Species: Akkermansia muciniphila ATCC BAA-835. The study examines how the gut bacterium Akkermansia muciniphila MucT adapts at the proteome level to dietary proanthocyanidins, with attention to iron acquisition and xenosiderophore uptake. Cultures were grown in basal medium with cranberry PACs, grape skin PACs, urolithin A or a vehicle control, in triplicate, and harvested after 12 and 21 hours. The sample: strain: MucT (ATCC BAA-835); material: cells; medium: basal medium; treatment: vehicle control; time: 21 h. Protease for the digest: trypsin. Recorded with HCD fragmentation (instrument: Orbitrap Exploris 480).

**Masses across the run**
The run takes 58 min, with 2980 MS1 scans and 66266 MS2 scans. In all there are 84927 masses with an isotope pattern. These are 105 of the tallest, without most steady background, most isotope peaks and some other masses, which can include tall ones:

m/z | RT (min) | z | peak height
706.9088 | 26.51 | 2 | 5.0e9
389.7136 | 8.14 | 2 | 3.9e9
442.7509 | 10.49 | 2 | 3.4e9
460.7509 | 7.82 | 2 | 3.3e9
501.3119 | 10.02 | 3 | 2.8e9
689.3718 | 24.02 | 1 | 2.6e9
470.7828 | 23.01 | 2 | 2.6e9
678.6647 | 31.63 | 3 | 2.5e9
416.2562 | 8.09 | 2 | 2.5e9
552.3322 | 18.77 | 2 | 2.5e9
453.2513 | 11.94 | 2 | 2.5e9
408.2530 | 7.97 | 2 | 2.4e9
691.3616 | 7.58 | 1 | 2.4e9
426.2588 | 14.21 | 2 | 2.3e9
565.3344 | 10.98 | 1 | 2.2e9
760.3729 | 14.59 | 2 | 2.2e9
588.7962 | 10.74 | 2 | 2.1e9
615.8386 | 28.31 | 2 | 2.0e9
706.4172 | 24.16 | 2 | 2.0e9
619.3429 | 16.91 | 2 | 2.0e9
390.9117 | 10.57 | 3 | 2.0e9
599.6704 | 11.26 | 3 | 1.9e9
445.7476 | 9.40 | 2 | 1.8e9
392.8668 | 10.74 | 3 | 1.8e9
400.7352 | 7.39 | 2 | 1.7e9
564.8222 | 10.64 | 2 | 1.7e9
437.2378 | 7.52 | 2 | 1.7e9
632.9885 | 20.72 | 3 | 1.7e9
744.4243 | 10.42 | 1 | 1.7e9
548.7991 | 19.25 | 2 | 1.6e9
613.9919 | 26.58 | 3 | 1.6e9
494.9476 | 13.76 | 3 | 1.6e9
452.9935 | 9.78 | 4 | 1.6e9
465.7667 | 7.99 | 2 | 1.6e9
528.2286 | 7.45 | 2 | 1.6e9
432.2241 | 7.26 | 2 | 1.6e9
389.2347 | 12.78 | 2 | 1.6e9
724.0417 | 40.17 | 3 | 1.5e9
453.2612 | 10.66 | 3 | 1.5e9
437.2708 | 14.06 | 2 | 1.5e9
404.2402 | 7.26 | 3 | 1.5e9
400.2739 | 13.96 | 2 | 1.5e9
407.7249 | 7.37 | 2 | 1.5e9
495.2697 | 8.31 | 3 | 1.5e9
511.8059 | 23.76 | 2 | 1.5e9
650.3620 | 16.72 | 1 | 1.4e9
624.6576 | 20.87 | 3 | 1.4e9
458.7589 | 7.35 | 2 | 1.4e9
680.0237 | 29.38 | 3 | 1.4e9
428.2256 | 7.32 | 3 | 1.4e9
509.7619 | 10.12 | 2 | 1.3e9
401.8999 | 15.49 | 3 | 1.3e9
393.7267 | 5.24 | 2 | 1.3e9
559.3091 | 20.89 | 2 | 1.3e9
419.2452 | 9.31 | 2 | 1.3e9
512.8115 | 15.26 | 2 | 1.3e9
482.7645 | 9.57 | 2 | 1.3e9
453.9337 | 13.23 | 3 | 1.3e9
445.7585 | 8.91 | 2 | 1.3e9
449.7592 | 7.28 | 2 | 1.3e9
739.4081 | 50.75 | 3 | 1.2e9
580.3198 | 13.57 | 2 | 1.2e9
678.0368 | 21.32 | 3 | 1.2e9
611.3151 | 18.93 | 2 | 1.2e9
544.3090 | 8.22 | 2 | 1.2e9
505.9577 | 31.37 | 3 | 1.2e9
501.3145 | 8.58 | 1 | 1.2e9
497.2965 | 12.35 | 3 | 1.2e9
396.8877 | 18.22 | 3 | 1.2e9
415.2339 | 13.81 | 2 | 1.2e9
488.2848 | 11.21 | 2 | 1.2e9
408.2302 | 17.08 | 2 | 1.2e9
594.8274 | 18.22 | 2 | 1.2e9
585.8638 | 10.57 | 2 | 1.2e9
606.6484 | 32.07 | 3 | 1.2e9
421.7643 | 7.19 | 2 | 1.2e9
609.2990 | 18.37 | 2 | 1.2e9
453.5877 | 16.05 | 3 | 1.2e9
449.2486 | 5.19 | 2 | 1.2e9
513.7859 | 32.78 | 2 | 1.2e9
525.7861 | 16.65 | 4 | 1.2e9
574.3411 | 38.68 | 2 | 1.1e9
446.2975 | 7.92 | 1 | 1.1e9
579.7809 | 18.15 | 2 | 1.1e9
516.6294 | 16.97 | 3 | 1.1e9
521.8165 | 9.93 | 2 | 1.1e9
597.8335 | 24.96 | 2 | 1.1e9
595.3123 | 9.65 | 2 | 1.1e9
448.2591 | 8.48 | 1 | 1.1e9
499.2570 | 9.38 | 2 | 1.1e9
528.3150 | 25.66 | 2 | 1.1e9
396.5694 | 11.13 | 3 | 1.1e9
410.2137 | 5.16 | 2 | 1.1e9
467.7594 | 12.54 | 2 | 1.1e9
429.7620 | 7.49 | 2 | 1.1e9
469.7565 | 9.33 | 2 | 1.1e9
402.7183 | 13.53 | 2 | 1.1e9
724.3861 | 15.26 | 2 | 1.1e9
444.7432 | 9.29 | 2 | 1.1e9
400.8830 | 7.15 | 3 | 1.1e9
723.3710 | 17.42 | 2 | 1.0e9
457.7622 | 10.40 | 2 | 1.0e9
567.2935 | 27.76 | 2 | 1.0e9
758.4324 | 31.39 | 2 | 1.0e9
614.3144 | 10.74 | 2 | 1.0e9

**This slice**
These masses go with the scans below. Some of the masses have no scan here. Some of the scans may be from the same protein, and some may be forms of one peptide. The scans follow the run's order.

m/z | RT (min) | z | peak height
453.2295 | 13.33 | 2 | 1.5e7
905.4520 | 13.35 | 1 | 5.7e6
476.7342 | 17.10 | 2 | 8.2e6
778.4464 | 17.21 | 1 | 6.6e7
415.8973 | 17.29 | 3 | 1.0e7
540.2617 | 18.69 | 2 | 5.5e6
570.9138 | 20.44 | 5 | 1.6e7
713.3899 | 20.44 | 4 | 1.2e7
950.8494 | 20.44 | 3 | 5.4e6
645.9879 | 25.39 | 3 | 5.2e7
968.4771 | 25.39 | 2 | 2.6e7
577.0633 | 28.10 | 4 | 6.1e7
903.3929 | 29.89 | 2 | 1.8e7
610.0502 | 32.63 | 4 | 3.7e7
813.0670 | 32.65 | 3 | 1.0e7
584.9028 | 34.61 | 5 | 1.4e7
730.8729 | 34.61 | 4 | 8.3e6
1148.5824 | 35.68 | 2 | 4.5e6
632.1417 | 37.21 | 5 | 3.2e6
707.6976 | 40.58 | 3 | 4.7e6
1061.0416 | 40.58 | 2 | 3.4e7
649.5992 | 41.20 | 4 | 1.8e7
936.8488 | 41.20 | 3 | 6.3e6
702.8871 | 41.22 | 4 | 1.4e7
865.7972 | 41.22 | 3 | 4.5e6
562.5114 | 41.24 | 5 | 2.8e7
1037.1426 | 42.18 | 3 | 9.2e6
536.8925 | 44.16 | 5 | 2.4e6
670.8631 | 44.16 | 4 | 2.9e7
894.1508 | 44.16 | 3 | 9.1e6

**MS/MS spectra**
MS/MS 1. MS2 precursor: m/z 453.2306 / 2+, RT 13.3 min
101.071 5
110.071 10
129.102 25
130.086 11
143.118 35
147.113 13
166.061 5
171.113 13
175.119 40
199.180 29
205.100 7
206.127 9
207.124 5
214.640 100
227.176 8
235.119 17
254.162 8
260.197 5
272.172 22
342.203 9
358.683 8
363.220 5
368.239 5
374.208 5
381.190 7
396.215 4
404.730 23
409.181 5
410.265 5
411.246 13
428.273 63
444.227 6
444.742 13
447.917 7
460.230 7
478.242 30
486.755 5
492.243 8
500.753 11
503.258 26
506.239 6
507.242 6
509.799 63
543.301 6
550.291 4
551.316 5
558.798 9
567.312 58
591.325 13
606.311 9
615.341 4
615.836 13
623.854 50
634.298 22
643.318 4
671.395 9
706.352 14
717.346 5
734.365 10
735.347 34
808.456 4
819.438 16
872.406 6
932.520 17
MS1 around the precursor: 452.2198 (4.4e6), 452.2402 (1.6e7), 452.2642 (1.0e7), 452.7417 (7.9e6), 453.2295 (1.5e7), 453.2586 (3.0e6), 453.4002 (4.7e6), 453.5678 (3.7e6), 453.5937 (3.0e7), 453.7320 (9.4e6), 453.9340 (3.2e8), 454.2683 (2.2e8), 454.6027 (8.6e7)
What it could be:
1. GLTMEQAR: 99%
Source protein: Uncharacterized protein (Amuc_0353, B2UMY6)
Labelled peaks: {"101.071": "Imm-Q", "143.118": "a2", "171.113": "b2", "175.119": "y1", "444.227": "precursor-H2O 2+", "503.258": "y4", "634.298": "y5", "735.347": "y6"}
Likely co-fragmented peptide: ILDLPHKDPRR, charge 3, m/z 453.93; its peaks: b2 227.176, b3 342.203, y3 428.273, y4 543.301, y5 671.395, y6 808.456, b8 932.520

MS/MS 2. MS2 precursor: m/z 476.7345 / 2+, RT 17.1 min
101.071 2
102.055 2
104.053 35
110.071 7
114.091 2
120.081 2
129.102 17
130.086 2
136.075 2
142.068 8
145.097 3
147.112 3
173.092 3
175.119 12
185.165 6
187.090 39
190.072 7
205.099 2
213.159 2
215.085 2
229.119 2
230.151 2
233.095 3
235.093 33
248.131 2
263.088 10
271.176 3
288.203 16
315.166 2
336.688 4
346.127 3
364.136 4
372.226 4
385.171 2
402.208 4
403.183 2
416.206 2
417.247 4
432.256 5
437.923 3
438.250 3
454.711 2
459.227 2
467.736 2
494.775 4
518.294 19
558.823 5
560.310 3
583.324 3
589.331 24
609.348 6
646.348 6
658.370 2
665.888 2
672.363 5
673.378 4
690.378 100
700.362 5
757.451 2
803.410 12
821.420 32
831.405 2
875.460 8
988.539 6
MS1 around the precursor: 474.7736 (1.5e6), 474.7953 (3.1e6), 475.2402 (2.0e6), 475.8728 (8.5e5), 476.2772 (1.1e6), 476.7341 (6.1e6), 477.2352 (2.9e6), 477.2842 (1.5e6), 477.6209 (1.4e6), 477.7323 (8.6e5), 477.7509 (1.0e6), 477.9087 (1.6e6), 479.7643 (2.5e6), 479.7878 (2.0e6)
What it could be:
1. MMTATEIR: 99%
Source protein: Alanine--tRNA ligase (alaS, B2UKT4)
Labelled peaks: {"102.055": "Imm-E", "104.053": "Imm-M", "145.097": "int(TA-CO)", "173.092": "int(TA)", "175.119": "y1", "205.099": "int(MT-CO)", "215.085": "int(MT-H2O)", "233.095": "int(MT)", "235.093": "a2", "263.088": "b2", "271.176": "y2-NH3", "288.203": "y2", "336.688": "y6-H2O 2+", "346.127": "b3-H2O", "364.136": "b3", "402.208": "y7-H2O 2+", "403.183": "int(TATE)", "417.247": "y3", "518.294": "y4", "589.331": "y5", "672.363": "y6-H2O", "690.378": "y6", "803.410": "y7-H2O", "821.420": "y7"}
Likely co-fragmented peptide: VLTKLSDLQKER, charge 3, m/z 477.28; its peaks: b2 213.159, y3 432.256, b7 757.451, y7 875.460, y8 988.539

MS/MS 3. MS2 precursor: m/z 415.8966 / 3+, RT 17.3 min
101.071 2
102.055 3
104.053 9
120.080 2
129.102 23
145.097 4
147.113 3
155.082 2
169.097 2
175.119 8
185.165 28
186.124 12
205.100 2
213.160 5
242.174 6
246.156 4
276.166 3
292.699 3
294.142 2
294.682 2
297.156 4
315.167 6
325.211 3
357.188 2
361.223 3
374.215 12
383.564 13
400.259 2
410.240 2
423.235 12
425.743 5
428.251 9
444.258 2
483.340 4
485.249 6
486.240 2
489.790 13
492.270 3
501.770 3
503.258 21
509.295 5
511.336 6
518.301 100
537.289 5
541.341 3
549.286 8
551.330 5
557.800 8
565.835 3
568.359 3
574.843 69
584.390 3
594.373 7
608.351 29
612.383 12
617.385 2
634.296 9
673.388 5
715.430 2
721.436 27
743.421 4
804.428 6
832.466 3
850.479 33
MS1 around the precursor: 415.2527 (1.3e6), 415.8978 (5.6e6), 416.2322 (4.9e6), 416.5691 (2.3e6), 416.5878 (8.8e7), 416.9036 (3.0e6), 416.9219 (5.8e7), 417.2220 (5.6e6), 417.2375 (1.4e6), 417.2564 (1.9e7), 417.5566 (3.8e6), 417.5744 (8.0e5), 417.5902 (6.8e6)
Compared with scan 1, the neutral mass is about 340.22 Da heavier. The peaks in common include that scan's y1, y4 and y5. Moved by the same mass: scan 1's b2 to 511.336 (b5 here).
What it could be:
1. ALRGLTMEQAR: 99%
Source protein: Uncharacterized protein (Amuc_0353, B2UMY6)
Labelled peaks: {"101.071": "Imm-Q", "102.055": "Imm-E", "104.053": "Imm-M", "175.119": "y1", "246.156": "y2", "357.188": "y3-NH3", "374.215": "y3", "483.340": "a5", "485.249": "y4-H2O", "503.258": "y4", "511.336": "b5", "584.390": "a6", "594.373": "b6-H2O", "612.383": "b6", "634.296": "y5", "715.430": "a7", "743.421": "b7"}
Likely co-fragmented peptide: VLGKELGKFTR, charge 3, m/z 416.59; its peaks: b2 213.160, y2 276.166, y3 423.235, y4 551.330, y5 608.351, y6 721.436, y7 850.479

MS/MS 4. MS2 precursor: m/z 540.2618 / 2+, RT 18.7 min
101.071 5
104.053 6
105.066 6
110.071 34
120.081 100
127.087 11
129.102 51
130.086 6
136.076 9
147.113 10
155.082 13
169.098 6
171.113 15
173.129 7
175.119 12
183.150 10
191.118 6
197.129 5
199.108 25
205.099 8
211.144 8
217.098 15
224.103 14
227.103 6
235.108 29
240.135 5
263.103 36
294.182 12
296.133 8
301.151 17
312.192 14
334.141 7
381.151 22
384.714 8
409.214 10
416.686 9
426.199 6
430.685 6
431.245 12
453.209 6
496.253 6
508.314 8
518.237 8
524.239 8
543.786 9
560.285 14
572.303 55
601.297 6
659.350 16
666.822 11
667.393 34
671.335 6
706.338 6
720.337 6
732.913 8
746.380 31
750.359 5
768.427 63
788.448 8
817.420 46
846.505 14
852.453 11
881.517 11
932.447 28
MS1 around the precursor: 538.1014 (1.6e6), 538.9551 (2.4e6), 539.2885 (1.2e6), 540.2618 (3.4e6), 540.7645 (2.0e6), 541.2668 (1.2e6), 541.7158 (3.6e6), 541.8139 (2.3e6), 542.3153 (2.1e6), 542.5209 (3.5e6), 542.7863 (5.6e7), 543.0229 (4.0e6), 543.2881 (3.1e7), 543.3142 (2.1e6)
What it could be:
1. FDASVEHFK: 99%
Source protein: Alanine--tRNA ligase (alaS, B2UKT4)
Labelled peaks: {"110.071": "Imm-H", "120.081": "Imm-F", "129.102": "y1-H2O", "130.086": "y1-NH3", "147.113": "y1", "235.108": "a2", "263.103": "b2", "294.182": "y2", "334.141": "b3", "409.214": "y7 2+", "453.209": "int(SVEH)", "560.285": "y4", "659.350": "y5", "746.380": "y6", "817.420": "y7", "932.447": "y8"}

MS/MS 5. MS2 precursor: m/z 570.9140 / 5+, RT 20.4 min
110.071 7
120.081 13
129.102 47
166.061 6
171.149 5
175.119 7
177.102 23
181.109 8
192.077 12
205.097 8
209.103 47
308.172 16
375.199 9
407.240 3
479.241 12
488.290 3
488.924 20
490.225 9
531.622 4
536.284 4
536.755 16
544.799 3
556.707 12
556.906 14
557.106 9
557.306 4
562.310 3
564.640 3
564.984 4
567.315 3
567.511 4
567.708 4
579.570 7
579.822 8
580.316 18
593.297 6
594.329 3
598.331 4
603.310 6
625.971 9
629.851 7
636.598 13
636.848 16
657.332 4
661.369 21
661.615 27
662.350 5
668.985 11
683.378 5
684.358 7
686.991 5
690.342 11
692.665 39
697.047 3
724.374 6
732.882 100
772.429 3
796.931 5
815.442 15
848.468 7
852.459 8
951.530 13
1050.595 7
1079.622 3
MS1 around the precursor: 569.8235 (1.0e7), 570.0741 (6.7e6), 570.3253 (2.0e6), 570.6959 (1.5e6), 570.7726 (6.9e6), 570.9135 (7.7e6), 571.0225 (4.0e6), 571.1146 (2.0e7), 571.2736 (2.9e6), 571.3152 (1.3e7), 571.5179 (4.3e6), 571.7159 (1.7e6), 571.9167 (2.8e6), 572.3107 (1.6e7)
What it could be:
1. AHVVEARPGLEVKPGDRVHLSIDAER: 99%
Source protein: Alanine--tRNA ligase (alaS, B2UKT4)
Labelled peaks: {"110.071": "Imm-H", "175.119": "y1", "181.109": "a2", "209.103": "b2", "308.172": "b3", "375.199": "y3", "407.240": "b4", "488.924": "y13 3+", "490.225": "y4", "531.622": "y14 3+", "536.284": "b5", "556.707": "y25 5+", "556.906": "y25 5+ isotope", "557.106": "y25 5+ 2nd isotope", "557.306": "y25 5+ 3rd isotope", "564.640": "y15 3+", "567.315": "precursor-H2O 5+", "567.511": "precursor-NH3 5+", "567.708": "precursor-NH3 5+ isotope", "580.316": "b11 2+", "598.331": "y10 2+", "603.310": "y5", "629.851": "b12 2+", "683.378": "b19 3+", "684.358": "y12 2+", "690.342": "y6", "724.374": "y13-NH3 2+", "732.882": "y13 2+", "772.429": "y21 3+", "796.931": "y14 2+", "815.442": "y22 3+", "848.468": "y23 3+"}

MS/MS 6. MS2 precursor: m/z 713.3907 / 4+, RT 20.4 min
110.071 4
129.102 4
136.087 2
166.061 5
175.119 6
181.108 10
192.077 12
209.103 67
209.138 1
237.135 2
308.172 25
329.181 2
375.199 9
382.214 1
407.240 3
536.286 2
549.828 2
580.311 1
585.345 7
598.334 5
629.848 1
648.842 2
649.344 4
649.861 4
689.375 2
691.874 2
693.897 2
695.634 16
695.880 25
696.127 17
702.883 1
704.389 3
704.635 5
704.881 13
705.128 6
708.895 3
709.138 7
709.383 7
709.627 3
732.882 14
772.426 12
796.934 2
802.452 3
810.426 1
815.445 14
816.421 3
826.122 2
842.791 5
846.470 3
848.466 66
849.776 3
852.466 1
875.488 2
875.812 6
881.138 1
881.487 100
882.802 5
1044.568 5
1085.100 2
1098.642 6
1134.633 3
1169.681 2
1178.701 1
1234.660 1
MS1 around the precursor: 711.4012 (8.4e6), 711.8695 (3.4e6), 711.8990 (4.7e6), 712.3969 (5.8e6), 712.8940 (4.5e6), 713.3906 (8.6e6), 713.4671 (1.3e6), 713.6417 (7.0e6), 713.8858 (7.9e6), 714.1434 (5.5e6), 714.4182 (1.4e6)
The same neutral mass as scan 5, in a different charge state and at about the same time. The peaks in common include scan 5's y1, y3, y10 2+, y13 2+, y14 2+, y21 3+, y22 3+ and y23 3+.
What it could be:
1. AHVVEARPGLEVKPGDRVHLSIDAER: 90%
Source protein: Alanine--tRNA ligase (alaS, B2UKT4)
Labelled peaks: {"110.071": "Imm-H", "175.119": "y1", "181.108": "a2", "209.103": "b2", "209.138": "int(HV-CO)", "237.135": "int(HV)", "308.172": "b3", "375.199": "y3", "382.214": "b7 2+", "407.240": "b4", "536.286": "b5", "580.311": "b11 2+", "598.334": "y10 2+", "629.848": "b12 2+", "693.897": "b13 2+", "695.634": "y25 4+", "695.880": "y25 4+ isotope", "696.127": "y25 4+ 2nd isotope", "708.895": "precursor-H2O 4+", "709.138": "precursor-NH3 4+", "709.383": "precursor-NH3 4+ isotope", "732.882": "y13 2+", "772.426": "y21 3+", "796.934": "y14 2+", "815.445": "y22 3+", "826.122": "b23 3+", "846.470": "y15 2+", "848.466": "y23 3+", "881.487": "y24 3+", "1044.568": "y19 2+"}
Likely co-fragmented peptide: KEAPAKLSLWQR, charge 2, m/z 713.91; its peaks: b3 329.181, y5 689.375, y9 1098.642, y10 1169.681

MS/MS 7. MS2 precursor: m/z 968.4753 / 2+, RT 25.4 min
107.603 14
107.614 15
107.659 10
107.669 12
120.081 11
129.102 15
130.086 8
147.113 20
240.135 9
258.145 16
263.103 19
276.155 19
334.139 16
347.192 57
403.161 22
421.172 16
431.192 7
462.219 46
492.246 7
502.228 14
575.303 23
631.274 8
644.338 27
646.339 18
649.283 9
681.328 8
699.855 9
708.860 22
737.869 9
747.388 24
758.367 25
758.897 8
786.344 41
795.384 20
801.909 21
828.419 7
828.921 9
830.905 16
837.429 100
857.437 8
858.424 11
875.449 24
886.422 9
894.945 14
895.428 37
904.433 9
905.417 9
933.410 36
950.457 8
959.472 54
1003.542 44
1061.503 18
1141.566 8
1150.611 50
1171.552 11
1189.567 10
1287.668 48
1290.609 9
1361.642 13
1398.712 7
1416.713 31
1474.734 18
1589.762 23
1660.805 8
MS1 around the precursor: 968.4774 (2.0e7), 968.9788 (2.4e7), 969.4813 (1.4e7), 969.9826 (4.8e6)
Compared with scan 4, this peptide measures about 856.43 Da heavier. Shared peaks include that scan's b2, b3 and y1. Moved by the same mass, divided by the ion's charge: that scan's y2 to 1150.611 (y10 here), y4 to 1416.713 (y12 here), y7 2+ to 837.429 (y15 2+ here).
What it could be:
1. FDASVEHFKQTALDAEK: 99%
Source protein: Alanine--tRNA ligase (alaS, B2UKT4)
Labelled peaks: {"120.081": "Imm-F", "129.102": "y1-H2O", "130.086": "y1-NH3", "147.113": "y1", "258.145": "y2-H2O", "263.103": "b2", "276.155": "y2", "334.139": "b3", "347.192": "y3", "403.161": "b4-H2O", "421.172": "b4", "462.219": "y4", "502.228": "b5-H2O", "575.303": "y5", "631.274": "b6-H2O", "644.338": "y11 2+", "646.339": "y6", "649.283": "b6", "681.328": "b12 2+", "699.855": "y12-H2O 2+", "708.860": "y12 2+", "737.869": "b13 2+", "747.388": "y7", "786.344": "b7", "795.384": "b14 2+", "801.909": "y14 2+", "828.419": "y15-H2O 2+", "828.921": "y15-NH3 2+", "830.905": "b15 2+", "837.429": "y15 2+", "857.437": "y8-H2O", "858.424": "y8-NH3", "875.449": "y8", "886.422": "b16-H2O 2+", "894.945": "y16 2+", "895.428": "b16 2+", "905.417": "a8", "933.410": "b8", "959.472": "precursor-H2O 2+", "1003.542": "y9", "1061.503": "b9", "1150.611": "y10", "1171.552": "b10-H2O", "1189.567": "b10", "1287.668": "y11", "1290.609": "b11", "1361.642": "b12", "1398.712": "y12-H2O", "1416.713": "y12", "1474.734": "b13", "1589.762": "b14", "1660.805": "b15"}

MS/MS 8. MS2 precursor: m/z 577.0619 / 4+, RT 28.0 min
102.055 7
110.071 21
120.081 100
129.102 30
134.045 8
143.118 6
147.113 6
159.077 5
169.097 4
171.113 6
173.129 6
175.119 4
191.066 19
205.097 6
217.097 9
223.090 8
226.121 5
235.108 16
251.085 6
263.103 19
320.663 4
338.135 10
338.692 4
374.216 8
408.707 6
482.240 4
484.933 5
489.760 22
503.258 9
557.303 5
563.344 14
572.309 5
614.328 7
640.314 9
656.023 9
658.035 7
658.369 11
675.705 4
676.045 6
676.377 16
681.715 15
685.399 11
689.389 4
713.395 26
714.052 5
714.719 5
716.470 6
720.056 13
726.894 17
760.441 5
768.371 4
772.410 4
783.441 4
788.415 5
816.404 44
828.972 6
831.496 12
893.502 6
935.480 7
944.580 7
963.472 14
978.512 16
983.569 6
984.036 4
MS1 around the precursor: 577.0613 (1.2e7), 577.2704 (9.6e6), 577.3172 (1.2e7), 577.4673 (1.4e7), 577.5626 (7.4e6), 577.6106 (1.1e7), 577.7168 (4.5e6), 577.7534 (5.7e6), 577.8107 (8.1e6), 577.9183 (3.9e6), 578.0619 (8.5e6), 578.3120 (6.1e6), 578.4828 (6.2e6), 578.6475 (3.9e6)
Against scan 7, the neutral mass is about 369.28 Da heavier. The peaks in common include that scan's b2 and y1. Moved by the same mass, divided by the ion's charge: scan 7's y3 to 716.470 (y6 here), y4 to 831.496 (y7 here), y5 to 944.580 (y8 here), y11 2+ to 828.972 (y14 2+ here), y12 2+ to 893.502 (y15 2+ here).
What it could be:
1. FDASVEHFKQTALDAEKKLK: 99%
Source protein: Alanine--tRNA ligase (alaS, B2UKT4)
Labelled peaks: {"102.055": "Imm-E", "110.071": "Imm-H", "120.081": "Imm-F", "129.102": "y1-H2O", "147.113": "y1", "235.108": "a2", "263.103": "b2", "658.035": "y17 3+", "658.369": "y17 3+ isotope", "681.715": "y18 3+", "716.470": "y6", "720.056": "y19 3+", "760.441": "y13 2+", "828.972": "y14 2+", "831.496": "y7", "893.502": "y15 2+", "944.580": "y8"}
Likely co-fragmented peptide: TARDLGVCFGD, charge 2, m/z 577.27; its peaks: y1 134.045, y2 191.066, y3 338.135, b5 557.303, b6 614.328, b7 713.395, b8 816.404, b9 963.472

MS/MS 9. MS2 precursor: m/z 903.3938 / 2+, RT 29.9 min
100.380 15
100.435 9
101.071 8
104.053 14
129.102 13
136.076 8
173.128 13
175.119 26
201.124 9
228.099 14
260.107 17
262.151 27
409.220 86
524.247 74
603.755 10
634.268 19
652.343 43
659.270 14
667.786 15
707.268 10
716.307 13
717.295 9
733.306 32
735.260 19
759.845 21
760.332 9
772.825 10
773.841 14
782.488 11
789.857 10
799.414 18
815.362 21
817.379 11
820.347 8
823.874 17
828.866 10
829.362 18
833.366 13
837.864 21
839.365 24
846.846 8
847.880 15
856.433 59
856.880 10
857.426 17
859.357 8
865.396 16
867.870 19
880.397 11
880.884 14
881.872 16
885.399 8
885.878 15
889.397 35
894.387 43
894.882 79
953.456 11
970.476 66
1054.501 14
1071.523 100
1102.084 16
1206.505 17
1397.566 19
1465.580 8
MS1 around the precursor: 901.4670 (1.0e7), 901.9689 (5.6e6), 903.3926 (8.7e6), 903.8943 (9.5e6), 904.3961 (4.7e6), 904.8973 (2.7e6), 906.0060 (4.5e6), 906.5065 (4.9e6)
What it could be:
1. ACS[-18.0106]IM[+15.9949]QCTNGFKDFSR: 60%
2. other: 40%
Source protein: Alanine--tRNA ligase (alaS, B2UKT4), if the peptide is right
Labelled peaks: {"101.071": "Imm-Q", "104.053": "Imm-M", "175.119": "y1", "262.151": "y2", "409.220": "y3", "524.247": "y4", "652.343": "y5", "707.268": "a7", "716.307": "y12-H2O 2+", "735.260": "b7", "772.825": "b14 2+", "799.414": "y6", "856.433": "y7", "859.357": "y15-NH3 2+", "867.870": "y15 2+", "894.387": "precursor-H2O 2+", "894.882": "precursor-NH3 2+", "953.456": "y8-NH3", "970.476": "y8", "1054.501": "y9-NH3", "1071.523": "y9", "1397.566": "b13"}

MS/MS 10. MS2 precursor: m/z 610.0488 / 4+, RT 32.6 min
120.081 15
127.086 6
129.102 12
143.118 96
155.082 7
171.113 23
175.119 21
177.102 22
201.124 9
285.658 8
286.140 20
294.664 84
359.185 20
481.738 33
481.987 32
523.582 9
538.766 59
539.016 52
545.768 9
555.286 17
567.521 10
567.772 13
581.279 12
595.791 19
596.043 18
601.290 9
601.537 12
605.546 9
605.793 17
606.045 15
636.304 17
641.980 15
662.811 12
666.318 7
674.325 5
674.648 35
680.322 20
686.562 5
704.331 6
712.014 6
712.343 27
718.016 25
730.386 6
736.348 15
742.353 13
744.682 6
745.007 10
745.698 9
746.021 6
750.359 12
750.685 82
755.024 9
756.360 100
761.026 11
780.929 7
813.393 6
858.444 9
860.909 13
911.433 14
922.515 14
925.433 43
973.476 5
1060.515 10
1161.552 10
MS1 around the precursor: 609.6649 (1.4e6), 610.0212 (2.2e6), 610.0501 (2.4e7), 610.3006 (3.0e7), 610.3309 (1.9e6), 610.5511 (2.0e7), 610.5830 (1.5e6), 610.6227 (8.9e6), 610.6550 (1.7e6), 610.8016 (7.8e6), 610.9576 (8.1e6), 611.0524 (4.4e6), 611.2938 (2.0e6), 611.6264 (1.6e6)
What it could be:
1. GLDIDMERFNRLMEEQRER: 99%
Source protein: Alanine--tRNA ligase (alaS, B2UKT4)
Labelled peaks: {"120.081": "Imm-F", "143.118": "a2", "171.113": "b2", "175.119": "y1", "285.658": "y4-H2O 2+", "286.140": "b3", "294.664": "y4 2+", "359.185": "y5 2+", "538.766": "y16 4+", "539.016": "y16 4+ isotope", "545.768": "y8 2+", "555.286": "y12 3+", "567.521": "y17 4+", "567.772": "y17 4+ isotope", "595.791": "y18 4+", "596.043": "y18 4+ isotope", "605.546": "precursor-H2O 4+", "605.793": "precursor-NH3 4+", "606.045": "precursor-NH3 4+ isotope", "641.980": "y14 3+", "674.325": "b11 2+", "680.322": "y15 3+", "712.014": "b17 3+", "718.016": "y16 3+", "755.024": "b18 3+", "756.360": "y17 3+", "860.909": "b14 2+", "925.433": "b15 2+"}
Likely co-fragmented peptide: GFGPFYTSDGAGEHFLK, charge 3, m/z 610.62; its peaks: y6 730.386, y8 858.444, y9 973.476, y11 1161.552

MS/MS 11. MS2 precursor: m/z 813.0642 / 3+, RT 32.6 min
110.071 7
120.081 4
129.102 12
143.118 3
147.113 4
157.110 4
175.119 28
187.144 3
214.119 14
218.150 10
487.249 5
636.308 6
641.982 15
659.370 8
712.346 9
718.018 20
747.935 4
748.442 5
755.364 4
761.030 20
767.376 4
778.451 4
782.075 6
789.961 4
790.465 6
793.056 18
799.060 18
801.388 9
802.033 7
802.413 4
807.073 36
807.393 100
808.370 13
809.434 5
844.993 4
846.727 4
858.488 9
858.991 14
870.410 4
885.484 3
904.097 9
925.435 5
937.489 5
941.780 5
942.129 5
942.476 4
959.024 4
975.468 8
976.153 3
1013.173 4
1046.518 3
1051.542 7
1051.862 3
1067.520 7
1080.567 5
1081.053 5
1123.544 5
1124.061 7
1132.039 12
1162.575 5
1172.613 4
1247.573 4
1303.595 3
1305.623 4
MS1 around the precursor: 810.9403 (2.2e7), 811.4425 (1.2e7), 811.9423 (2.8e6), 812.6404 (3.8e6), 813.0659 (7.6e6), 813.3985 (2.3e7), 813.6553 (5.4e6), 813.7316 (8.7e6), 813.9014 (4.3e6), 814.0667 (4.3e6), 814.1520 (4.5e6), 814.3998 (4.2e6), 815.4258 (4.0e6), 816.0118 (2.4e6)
The same neutral mass as scan 10, at another charge and at about the same time. Shared peaks include scan 10's b15 2+, y1 and y16 3+.
What it could be:
1. GLDIDMERFNRLMEEQRER: 60%
2. other: 40%
Source protein: Alanine--tRNA ligase (alaS, B2UKT4), if the peptide is right
Labelled peaks: {"120.081": "Imm-F", "143.118": "a2", "157.110": "y1-H2O", "175.119": "y1", "718.018": "y16 3+", "807.073": "precursor-H2O 3+", "807.393": "precursor-NH3 3+", "925.435": "b15 2+", "1067.520": "b17 2+", "1132.039": "b18 2+"}

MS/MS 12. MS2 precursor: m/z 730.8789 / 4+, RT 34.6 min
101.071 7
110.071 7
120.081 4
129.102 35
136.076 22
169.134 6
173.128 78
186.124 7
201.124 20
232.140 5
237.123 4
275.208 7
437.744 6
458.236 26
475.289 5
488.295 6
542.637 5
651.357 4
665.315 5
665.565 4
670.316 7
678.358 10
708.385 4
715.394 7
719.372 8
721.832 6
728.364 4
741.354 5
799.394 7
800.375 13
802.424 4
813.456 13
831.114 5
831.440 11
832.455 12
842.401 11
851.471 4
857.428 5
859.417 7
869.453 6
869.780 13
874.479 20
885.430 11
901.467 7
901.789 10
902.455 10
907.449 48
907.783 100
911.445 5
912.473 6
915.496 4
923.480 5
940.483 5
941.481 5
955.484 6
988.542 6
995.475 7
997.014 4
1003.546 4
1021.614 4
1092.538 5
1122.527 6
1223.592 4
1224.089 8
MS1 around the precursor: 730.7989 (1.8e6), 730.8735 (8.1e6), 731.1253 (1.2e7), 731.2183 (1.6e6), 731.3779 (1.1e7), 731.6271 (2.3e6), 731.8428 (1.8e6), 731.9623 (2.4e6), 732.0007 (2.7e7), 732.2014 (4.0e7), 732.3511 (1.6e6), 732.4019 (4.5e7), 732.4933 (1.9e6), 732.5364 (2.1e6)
What it could be:
1. TVNDSLARFDASVEHFKQTALDAEKK: 90%
Source protein: Alanine--tRNA ligase (alaS, B2UKT4)
Labelled peaks: {"101.071": "Imm-Q", "110.071": "Imm-H", "120.081": "Imm-F", "129.102": "y1-H2O", "173.128": "a2", "201.124": "b2", "275.208": "y2", "475.289": "y4", "488.295": "int(LARF)", "708.385": "y12 2+", "831.114": "y22 3+", "857.428": "y15-NH3 2+", "869.453": "y23 3+", "869.780": "y23 3+ isotope", "901.467": "y16 2+", "907.449": "y24 3+", "907.783": "y24 3+ isotope", "940.483": "y25 3+", "1003.546": "y9", "1223.592": "b22 2+", "1224.089": "b22 2+ isotope"}

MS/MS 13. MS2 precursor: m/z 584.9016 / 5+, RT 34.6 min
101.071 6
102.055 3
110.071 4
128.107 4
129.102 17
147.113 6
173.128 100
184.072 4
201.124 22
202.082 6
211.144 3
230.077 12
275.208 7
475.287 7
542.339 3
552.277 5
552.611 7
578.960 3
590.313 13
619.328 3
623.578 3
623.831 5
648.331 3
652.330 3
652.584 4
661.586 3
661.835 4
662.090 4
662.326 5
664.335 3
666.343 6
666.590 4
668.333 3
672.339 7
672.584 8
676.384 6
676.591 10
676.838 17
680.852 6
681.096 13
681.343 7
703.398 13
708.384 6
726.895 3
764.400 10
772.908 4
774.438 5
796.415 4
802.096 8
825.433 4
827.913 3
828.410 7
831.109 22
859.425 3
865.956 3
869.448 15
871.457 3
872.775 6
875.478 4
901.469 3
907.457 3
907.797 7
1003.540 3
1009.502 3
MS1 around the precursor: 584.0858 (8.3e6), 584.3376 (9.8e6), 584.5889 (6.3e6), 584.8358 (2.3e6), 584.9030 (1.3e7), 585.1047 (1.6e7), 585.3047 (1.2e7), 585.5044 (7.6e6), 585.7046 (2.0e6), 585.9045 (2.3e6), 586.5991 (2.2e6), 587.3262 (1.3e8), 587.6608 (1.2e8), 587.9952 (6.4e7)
Same neutral mass as scan 12, at another charge and at about the same time. Recurring here: scan 12's y2, y4, y9, y12 2+, y16 2+, y22 3+, y23 3+ and y24 3+.
What it could be:
1. TVNDSLARFDASVEHFKQTALDAEKK: 99%
Source protein: Alanine--tRNA ligase (alaS, B2UKT4)
Labelled peaks: {"101.071": "Imm-Q", "102.055": "Imm-E", "110.071": "Imm-H", "129.102": "y1-H2O", "147.113": "y1", "173.128": "a2", "201.124": "b2", "202.082": "int(ND-CO)", "230.077": "int(ND)", "275.208": "y2", "475.287": "y4", "590.313": "y5", "703.398": "y6", "708.384": "y12 2+", "764.400": "y20 3+", "772.908": "y13 2+", "774.438": "y7", "802.096": "y21 3+", "831.109": "y22 3+", "865.956": "y15 2+", "869.448": "y23 3+", "875.478": "y8", "901.469": "y16 2+", "907.457": "y24 3+", "907.797": "y24 3+ isotope", "1003.540": "y9"}

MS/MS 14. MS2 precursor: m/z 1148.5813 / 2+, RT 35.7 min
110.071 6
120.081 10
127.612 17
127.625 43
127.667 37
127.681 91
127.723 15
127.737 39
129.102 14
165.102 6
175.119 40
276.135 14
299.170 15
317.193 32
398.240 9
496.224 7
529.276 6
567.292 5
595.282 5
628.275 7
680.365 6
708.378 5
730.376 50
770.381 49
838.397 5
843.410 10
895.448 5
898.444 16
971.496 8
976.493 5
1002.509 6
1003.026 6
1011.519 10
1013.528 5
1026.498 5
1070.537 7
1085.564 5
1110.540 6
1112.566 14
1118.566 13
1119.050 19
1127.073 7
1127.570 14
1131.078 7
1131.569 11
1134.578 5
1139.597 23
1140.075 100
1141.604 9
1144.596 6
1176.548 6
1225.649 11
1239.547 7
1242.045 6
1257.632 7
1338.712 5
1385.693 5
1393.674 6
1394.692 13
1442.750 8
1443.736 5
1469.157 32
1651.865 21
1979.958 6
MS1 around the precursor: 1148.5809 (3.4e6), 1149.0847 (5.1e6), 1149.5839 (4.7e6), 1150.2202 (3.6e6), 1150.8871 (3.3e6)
What it could be:
1. ALNASGMPTDILTLQPGSPQER: 99%
Source protein: Glycosyl transferase group 1 (Amuc_2089, B2UPM0)
Labelled peaks: {"175.119": "y1", "299.170": "b3", "529.276": "y4", "628.275": "b7-NH3", "770.381": "y7", "843.410": "b9", "898.444": "y8", "1011.519": "y9", "1112.566": "y10", "1139.597": "precursor-H2O 2+", "1140.075": "precursor-NH3 2+", "1225.649": "y11", "1338.712": "y12", "1651.865": "y15", "1979.958": "y19-H2O"}

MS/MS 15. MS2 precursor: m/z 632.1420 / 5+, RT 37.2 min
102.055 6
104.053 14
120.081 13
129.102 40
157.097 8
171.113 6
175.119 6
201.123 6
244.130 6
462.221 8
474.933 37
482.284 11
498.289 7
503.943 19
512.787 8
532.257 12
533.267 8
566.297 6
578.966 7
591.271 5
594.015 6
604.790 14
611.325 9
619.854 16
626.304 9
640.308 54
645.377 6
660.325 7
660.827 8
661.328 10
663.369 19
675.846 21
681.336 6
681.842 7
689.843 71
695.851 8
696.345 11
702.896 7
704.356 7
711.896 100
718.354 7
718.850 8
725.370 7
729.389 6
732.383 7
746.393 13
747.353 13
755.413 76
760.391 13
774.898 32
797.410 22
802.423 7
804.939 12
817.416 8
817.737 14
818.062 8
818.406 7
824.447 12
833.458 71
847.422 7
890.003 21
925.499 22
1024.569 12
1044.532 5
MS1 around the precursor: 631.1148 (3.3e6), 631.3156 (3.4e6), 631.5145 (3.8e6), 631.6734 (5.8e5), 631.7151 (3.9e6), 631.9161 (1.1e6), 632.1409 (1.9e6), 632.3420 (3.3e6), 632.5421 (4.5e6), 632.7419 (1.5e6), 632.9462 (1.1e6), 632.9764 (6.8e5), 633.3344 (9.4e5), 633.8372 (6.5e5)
What it could be:
1. KSQGMSQKDFAAVLGVSPSTLVKWEHGLR: 99%
Source protein: Transcriptional regulator, XRE family (Amuc_1361, B2UKR2)
Labelled peaks: {"102.055": "Imm-E", "104.053": "Imm-M", "120.081": "Imm-F", "129.102": "int(GV-CO)", "157.097": "int(GV)", "171.113": "int(AV)", "175.119": "y1", "244.130": "int(KD)", "474.933": "y12 3+", "482.284": "y4", "498.289": "int(PSTLV)", "503.943": "y13 3+", "512.787": "y8 2+", "532.257": "b5", "578.966": "b17 3+", "604.790": "b11 2+", "611.325": "y5", "619.854": "y10 2+", "640.308": "b12 2+", "663.369": "y11 2+", "681.336": "b13-NH3 2+", "681.842": "b13-NH3 2+ isotope", "689.843": "b13 2+", "702.896": "y12-H2O 2+", "711.896": "y12 2+", "747.353": "b7", "755.413": "y13 2+", "774.898": "b15 2+", "797.410": "y6", "804.939": "y14 2+", "824.447": "y15-H2O 2+", "833.458": "y15 2+", "890.003": "y16 2+", "925.499": "y7", "1024.569": "y8"}

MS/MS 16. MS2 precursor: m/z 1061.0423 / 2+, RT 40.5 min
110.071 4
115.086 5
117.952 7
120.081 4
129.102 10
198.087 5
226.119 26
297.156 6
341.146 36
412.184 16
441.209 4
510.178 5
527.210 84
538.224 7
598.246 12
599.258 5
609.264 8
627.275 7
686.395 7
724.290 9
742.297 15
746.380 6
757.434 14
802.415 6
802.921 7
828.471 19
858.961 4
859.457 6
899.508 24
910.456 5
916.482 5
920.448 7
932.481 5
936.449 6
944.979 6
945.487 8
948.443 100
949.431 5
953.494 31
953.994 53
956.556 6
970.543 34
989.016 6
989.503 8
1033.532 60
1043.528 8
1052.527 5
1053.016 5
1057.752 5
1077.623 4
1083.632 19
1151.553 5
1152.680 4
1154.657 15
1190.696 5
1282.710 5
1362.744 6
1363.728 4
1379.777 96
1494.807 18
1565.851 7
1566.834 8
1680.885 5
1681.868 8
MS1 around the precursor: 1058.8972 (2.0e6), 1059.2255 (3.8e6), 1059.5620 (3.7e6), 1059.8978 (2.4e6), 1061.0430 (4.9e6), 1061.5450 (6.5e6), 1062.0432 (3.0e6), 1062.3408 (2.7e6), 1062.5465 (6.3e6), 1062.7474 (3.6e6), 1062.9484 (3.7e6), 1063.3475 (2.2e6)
What it could be:
1. GSAPQDADPQALAAAARNIING: 99%
Source protein: Alanine--tRNA ligase (alaS, B2UKT4)
Labelled peaks: {"198.087": "b3-H2O", "297.156": "int(APQ)", "341.146": "int(PQD)", "412.184": "int(APQD)", "441.209": "b5", "527.210": "int(PQDAD)", "538.224": "b6-H2O", "609.264": "b7-H2O", "627.275": "b7", "686.395": "y6", "724.290": "b8-H2O", "742.297": "b8", "757.434": "y7", "828.471": "y8", "899.508": "y9", "944.979": "y19-NH3 2+", "945.487": "y19-NH3 2+ isotope", "953.494": "y19 2+", "953.994": "y19 2+ isotope", "970.543": "y10", "989.016": "y20 2+", "1052.527": "precursor-NH3 2+", "1083.632": "y11", "1151.553": "b12", "1154.657": "y12", "1282.710": "y13", "1362.744": "y14-NH3", "1379.777": "y14", "1494.807": "y15", "1565.851": "y16", "1680.885": "y17"}

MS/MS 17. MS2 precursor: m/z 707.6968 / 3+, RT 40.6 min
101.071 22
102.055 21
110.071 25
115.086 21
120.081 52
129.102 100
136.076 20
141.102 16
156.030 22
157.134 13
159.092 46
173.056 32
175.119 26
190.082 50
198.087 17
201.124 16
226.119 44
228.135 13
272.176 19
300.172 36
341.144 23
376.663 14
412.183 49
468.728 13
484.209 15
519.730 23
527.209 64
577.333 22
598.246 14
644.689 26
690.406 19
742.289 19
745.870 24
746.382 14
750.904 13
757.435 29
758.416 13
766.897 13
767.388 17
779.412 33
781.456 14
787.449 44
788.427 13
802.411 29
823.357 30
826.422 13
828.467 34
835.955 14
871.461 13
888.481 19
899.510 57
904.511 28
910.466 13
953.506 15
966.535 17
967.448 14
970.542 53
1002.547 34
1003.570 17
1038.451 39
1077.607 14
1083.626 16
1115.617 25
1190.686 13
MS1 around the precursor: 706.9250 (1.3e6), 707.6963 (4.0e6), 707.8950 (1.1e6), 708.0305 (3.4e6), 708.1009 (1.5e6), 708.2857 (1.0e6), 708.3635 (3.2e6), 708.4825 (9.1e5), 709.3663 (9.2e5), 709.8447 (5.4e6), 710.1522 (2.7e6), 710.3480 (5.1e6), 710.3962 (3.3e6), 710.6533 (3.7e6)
The same neutral mass as scan 16, at another charge and at about the same time. The peaks in common include that scan's y7, y8, y9, y10 and y11.
What it could be:
1. GSAPQDADPQALAAAARNIING: 90%
Source protein: Alanine--tRNA ligase (alaS, B2UKT4)
Labelled peaks: {"101.071": "Imm-Q", "173.056": "y2-NH3", "190.082": "y2", "198.087": "b3-H2O", "341.144": "int(PQD)", "412.183": "int(APQD)", "527.209": "int(PQDAD)", "757.435": "y7", "828.467": "y8", "899.510": "y9", "970.542": "y10", "1038.451": "b11", "1083.626": "y11"}

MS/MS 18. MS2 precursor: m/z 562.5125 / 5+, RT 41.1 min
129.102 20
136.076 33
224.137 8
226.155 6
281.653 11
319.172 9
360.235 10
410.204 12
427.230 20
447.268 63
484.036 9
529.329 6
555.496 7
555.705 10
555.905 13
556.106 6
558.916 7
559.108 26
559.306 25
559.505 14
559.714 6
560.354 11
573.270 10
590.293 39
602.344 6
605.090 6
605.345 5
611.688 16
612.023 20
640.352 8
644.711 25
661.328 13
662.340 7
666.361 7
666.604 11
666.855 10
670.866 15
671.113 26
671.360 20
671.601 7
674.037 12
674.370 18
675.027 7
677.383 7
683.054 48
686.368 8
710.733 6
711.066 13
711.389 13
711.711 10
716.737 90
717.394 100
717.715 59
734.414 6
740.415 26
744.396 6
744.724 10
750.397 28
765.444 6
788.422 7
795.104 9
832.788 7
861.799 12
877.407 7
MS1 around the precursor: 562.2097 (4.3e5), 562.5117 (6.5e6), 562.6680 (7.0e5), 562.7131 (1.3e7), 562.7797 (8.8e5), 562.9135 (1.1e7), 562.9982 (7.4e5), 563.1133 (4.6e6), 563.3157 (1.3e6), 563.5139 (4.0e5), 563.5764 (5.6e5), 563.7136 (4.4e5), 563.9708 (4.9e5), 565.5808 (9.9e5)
What it could be:
1. KPSNYATDVFRPLFDRLEVLSGRK: 99%
Source protein: Alanine--tRNA ligase (alaS, B2UKT4)
Labelled peaks: {"129.102": "y1-H2O", "136.076": "Imm-Y", "224.137": "y4 2+", "226.155": "b2", "360.235": "y3", "410.204": "b4-NH3", "427.230": "b4", "447.268": "y4", "529.329": "y9 2+", "559.108": "precursor-NH3 5+", "559.306": "precursor-NH3 5+ isotope", "559.505": "precursor-NH3 5+ 2nd isotope", "560.354": "y5", "573.270": "b5-NH3", "590.293": "b5", "611.688": "y15 3+", "612.023": "y15 3+ isotope", "644.711": "y16 3+", "661.328": "b6", "683.054": "y17 3+", "716.737": "y18 3+", "740.415": "y19 3+", "750.397": "b19 3+", "765.444": "y13 2+", "832.788": "y21 3+", "861.799": "y22 3+", "877.407": "b8"}

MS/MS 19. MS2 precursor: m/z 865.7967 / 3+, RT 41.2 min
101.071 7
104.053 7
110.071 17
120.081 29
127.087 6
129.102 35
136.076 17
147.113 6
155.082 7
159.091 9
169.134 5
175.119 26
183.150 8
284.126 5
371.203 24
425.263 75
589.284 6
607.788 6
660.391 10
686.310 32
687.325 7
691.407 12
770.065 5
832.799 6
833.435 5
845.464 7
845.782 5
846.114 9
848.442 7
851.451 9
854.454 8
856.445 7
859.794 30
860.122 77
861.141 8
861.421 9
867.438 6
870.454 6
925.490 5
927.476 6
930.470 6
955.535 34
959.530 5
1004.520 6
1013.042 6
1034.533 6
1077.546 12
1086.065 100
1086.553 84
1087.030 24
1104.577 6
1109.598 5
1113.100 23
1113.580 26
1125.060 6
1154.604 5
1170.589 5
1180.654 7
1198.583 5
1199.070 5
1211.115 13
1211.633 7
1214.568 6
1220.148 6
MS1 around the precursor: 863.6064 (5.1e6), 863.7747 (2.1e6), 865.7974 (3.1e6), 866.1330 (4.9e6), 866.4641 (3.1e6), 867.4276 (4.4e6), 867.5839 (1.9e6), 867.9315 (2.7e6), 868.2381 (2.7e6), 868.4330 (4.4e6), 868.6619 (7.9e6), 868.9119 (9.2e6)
What it could be:
1. RVDAEDGTLQEAIAFRVIADHLR: 90%
Source protein: Alanine--tRNA ligase (alaS, B2UKT4)
Labelled peaks: {"101.071": "Imm-Q", "110.071": "Imm-H", "120.081": "b2-NH3 2+", "175.119": "y1", "371.203": "b3", "425.263": "y3", "607.788": "b11 2+", "686.310": "b6", "691.407": "y12 2+", "859.794": "precursor-H2O 3+", "860.122": "precursor-NH3 3+", "927.476": "b17-H2O 2+", "955.535": "y17 2+", "1004.520": "y18-NH3 2+", "1013.042": "y18 2+", "1077.546": "b20-NH3 2+", "1086.065": "b20 2+", "1104.577": "y20-NH3 2+", "1113.100": "y20 2+", "1154.604": "b21 2+", "1170.589": "y21 2+", "1180.654": "y10-NH3", "1211.115": "b22 2+", "1211.633": "y22-NH3 2+", "1214.568": "b11", "1220.148": "y22 2+"}

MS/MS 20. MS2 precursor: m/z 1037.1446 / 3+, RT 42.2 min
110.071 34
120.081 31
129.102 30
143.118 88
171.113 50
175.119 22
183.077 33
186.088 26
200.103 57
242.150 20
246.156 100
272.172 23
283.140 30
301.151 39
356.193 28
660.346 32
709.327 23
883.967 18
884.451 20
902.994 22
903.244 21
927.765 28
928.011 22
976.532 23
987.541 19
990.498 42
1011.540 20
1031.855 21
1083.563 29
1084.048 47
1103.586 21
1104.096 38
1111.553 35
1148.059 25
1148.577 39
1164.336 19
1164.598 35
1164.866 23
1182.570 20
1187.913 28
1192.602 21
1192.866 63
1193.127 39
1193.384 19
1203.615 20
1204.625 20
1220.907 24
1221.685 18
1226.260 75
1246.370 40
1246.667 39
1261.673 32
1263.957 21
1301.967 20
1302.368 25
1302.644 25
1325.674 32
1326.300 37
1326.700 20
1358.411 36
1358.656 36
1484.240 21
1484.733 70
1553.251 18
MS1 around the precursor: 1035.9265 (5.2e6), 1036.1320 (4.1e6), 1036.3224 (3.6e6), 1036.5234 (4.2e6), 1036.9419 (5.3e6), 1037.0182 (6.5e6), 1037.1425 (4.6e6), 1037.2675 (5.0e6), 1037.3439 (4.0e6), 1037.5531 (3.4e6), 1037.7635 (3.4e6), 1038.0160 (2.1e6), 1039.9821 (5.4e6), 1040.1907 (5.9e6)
What it could be: unknown

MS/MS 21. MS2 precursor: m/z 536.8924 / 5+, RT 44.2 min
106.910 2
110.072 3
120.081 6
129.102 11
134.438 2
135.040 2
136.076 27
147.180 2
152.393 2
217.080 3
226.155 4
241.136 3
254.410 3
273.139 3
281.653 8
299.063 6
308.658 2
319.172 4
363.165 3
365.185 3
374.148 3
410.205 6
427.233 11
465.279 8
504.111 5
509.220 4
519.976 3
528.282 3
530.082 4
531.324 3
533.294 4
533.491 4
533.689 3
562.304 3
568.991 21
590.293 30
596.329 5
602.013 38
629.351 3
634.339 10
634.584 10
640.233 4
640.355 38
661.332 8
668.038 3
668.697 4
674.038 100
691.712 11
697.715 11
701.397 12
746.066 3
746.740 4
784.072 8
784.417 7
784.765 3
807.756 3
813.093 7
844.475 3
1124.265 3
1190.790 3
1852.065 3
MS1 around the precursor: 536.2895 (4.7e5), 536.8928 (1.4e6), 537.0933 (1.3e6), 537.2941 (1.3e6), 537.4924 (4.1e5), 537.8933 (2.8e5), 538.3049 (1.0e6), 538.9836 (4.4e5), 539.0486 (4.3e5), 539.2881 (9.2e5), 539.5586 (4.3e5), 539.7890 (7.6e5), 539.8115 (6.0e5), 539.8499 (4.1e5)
Against scan 18, this peptide measures about 128.10 Da lighter. Shared peaks include that scan's b2, b4, b5 and b6. Shifted by that mass, divided by the ion's charge: that scan's y4 to 319.172 (y3 here), y9 2+ to 465.279 (y8 2+ here), y13 2+ to 701.397 (y12 2+ here), y15 3+ to 568.991 (y14 3+ here), y16 3+ to 602.013 (y15 3+ here).
What it could be:
1. KPSNYATDVFRPLFDRLEVLSGR: 99%
Source protein: Alanine--tRNA ligase (alaS, B2UKT4)
Labelled peaks: {"120.081": "Imm-F", "136.076": "Imm-Y", "226.155": "b2", "319.172": "y3", "410.205": "b4-NH3", "427.233": "b4", "465.279": "y8 2+", "531.324": "y5", "568.991": "y14 3+", "590.293": "b5", "596.329": "y10 2+", "602.013": "y15 3+", "640.355": "y16 3+", "661.332": "b6", "674.038": "y17 3+", "697.715": "y18 3+", "701.397": "y12 2+", "844.475": "y14-NH3 2+"}

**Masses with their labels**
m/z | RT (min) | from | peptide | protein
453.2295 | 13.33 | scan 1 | GLTMEQAR | Uncharacterized protein (B2UMY6)
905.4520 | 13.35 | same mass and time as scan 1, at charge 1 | GLTMEQAR | Uncharacterized protein (B2UMY6)
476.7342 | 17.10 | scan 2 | MMTATEIR | alaS
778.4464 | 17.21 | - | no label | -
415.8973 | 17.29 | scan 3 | ALRGLTMEQAR | Uncharacterized protein (B2UMY6)
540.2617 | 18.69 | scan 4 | FDASVEHFK | alaS
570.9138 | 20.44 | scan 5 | AHVVEARPGLEVKPGDRVHLSIDAER | alaS
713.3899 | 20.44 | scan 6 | AHVVEARPGLEVKPGDRVHLSIDAER | alaS
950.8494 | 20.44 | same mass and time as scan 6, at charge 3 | AHVVEARPGLEVKPGDRVHLSIDAER | alaS
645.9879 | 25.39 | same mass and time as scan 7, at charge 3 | FDASVEHFKQTALDAEK | alaS
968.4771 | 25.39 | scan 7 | FDASVEHFKQTALDAEK | alaS
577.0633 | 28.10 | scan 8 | FDASVEHFKQTALDAEKKLK | alaS
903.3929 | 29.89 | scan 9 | ACS[-18.0106]IM[+15.9949]QCTNGFKDFSR (uncertain) | alaS, if the peptide is right
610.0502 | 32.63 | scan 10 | GLDIDMERFNRLMEEQRER | alaS
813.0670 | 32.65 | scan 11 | GLDIDMERFNRLMEEQRER (uncertain) | alaS, if the peptide is right
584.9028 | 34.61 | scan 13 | TVNDSLARFDASVEHFKQTALDAEKK | alaS
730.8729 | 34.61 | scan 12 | TVNDSLARFDASVEHFKQTALDAEKK | alaS
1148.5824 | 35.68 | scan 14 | ALNASGMPTDILTLQPGSPQER | Glycosyl transferase group 1 (B2UPM0)
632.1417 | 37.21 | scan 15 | KSQGMSQKDFAAVLGVSPSTLVKWEHGLR | Transcriptional regulator, XRE family (B2UKR2)
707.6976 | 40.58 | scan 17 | GSAPQDADPQALAAAARNIING | alaS
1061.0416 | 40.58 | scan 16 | GSAPQDADPQALAAAARNIING | alaS
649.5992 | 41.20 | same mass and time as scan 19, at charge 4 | RVDAEDGTLQEAIAFRVIADHLR | alaS
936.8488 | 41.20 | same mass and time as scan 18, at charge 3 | KPSNYATDVFRPLFDRLEVLSGRK | alaS
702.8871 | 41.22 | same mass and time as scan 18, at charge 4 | KPSNYATDVFRPLFDRLEVLSGRK | alaS
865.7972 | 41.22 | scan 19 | RVDAEDGTLQEAIAFRVIADHLR | alaS
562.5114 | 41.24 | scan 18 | KPSNYATDVFRPLFDRLEVLSGRK | alaS
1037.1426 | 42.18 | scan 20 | no label | -
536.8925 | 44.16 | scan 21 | KPSNYATDVFRPLFDRLEVLSGR | alaS
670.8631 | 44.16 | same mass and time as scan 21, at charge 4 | KPSNYATDVFRPLFDRLEVLSGR | alaS
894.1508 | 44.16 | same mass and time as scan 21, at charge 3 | KPSNYATDVFRPLFDRLEVLSGR | alaS

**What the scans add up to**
- Scans 1 and 3: 2 peptides of Uncharacterized protein (Amuc_0353, B2UMY6). These scans cover residues 264-274 of its 342 residues.
- Scans 2, 4, 5, 6, 7, 8, 10, 12, 13, 16, 17, 18, 19 and 21: 11 peptides of Alanine--tRNA ligase (alaS, B2UKT4). These scans cover residues 1-8, 264-287, 299-321, 447-465, 553-578, 790-817 and 921-942 of its 942 residues. Scans 9 and 11 may belong here too.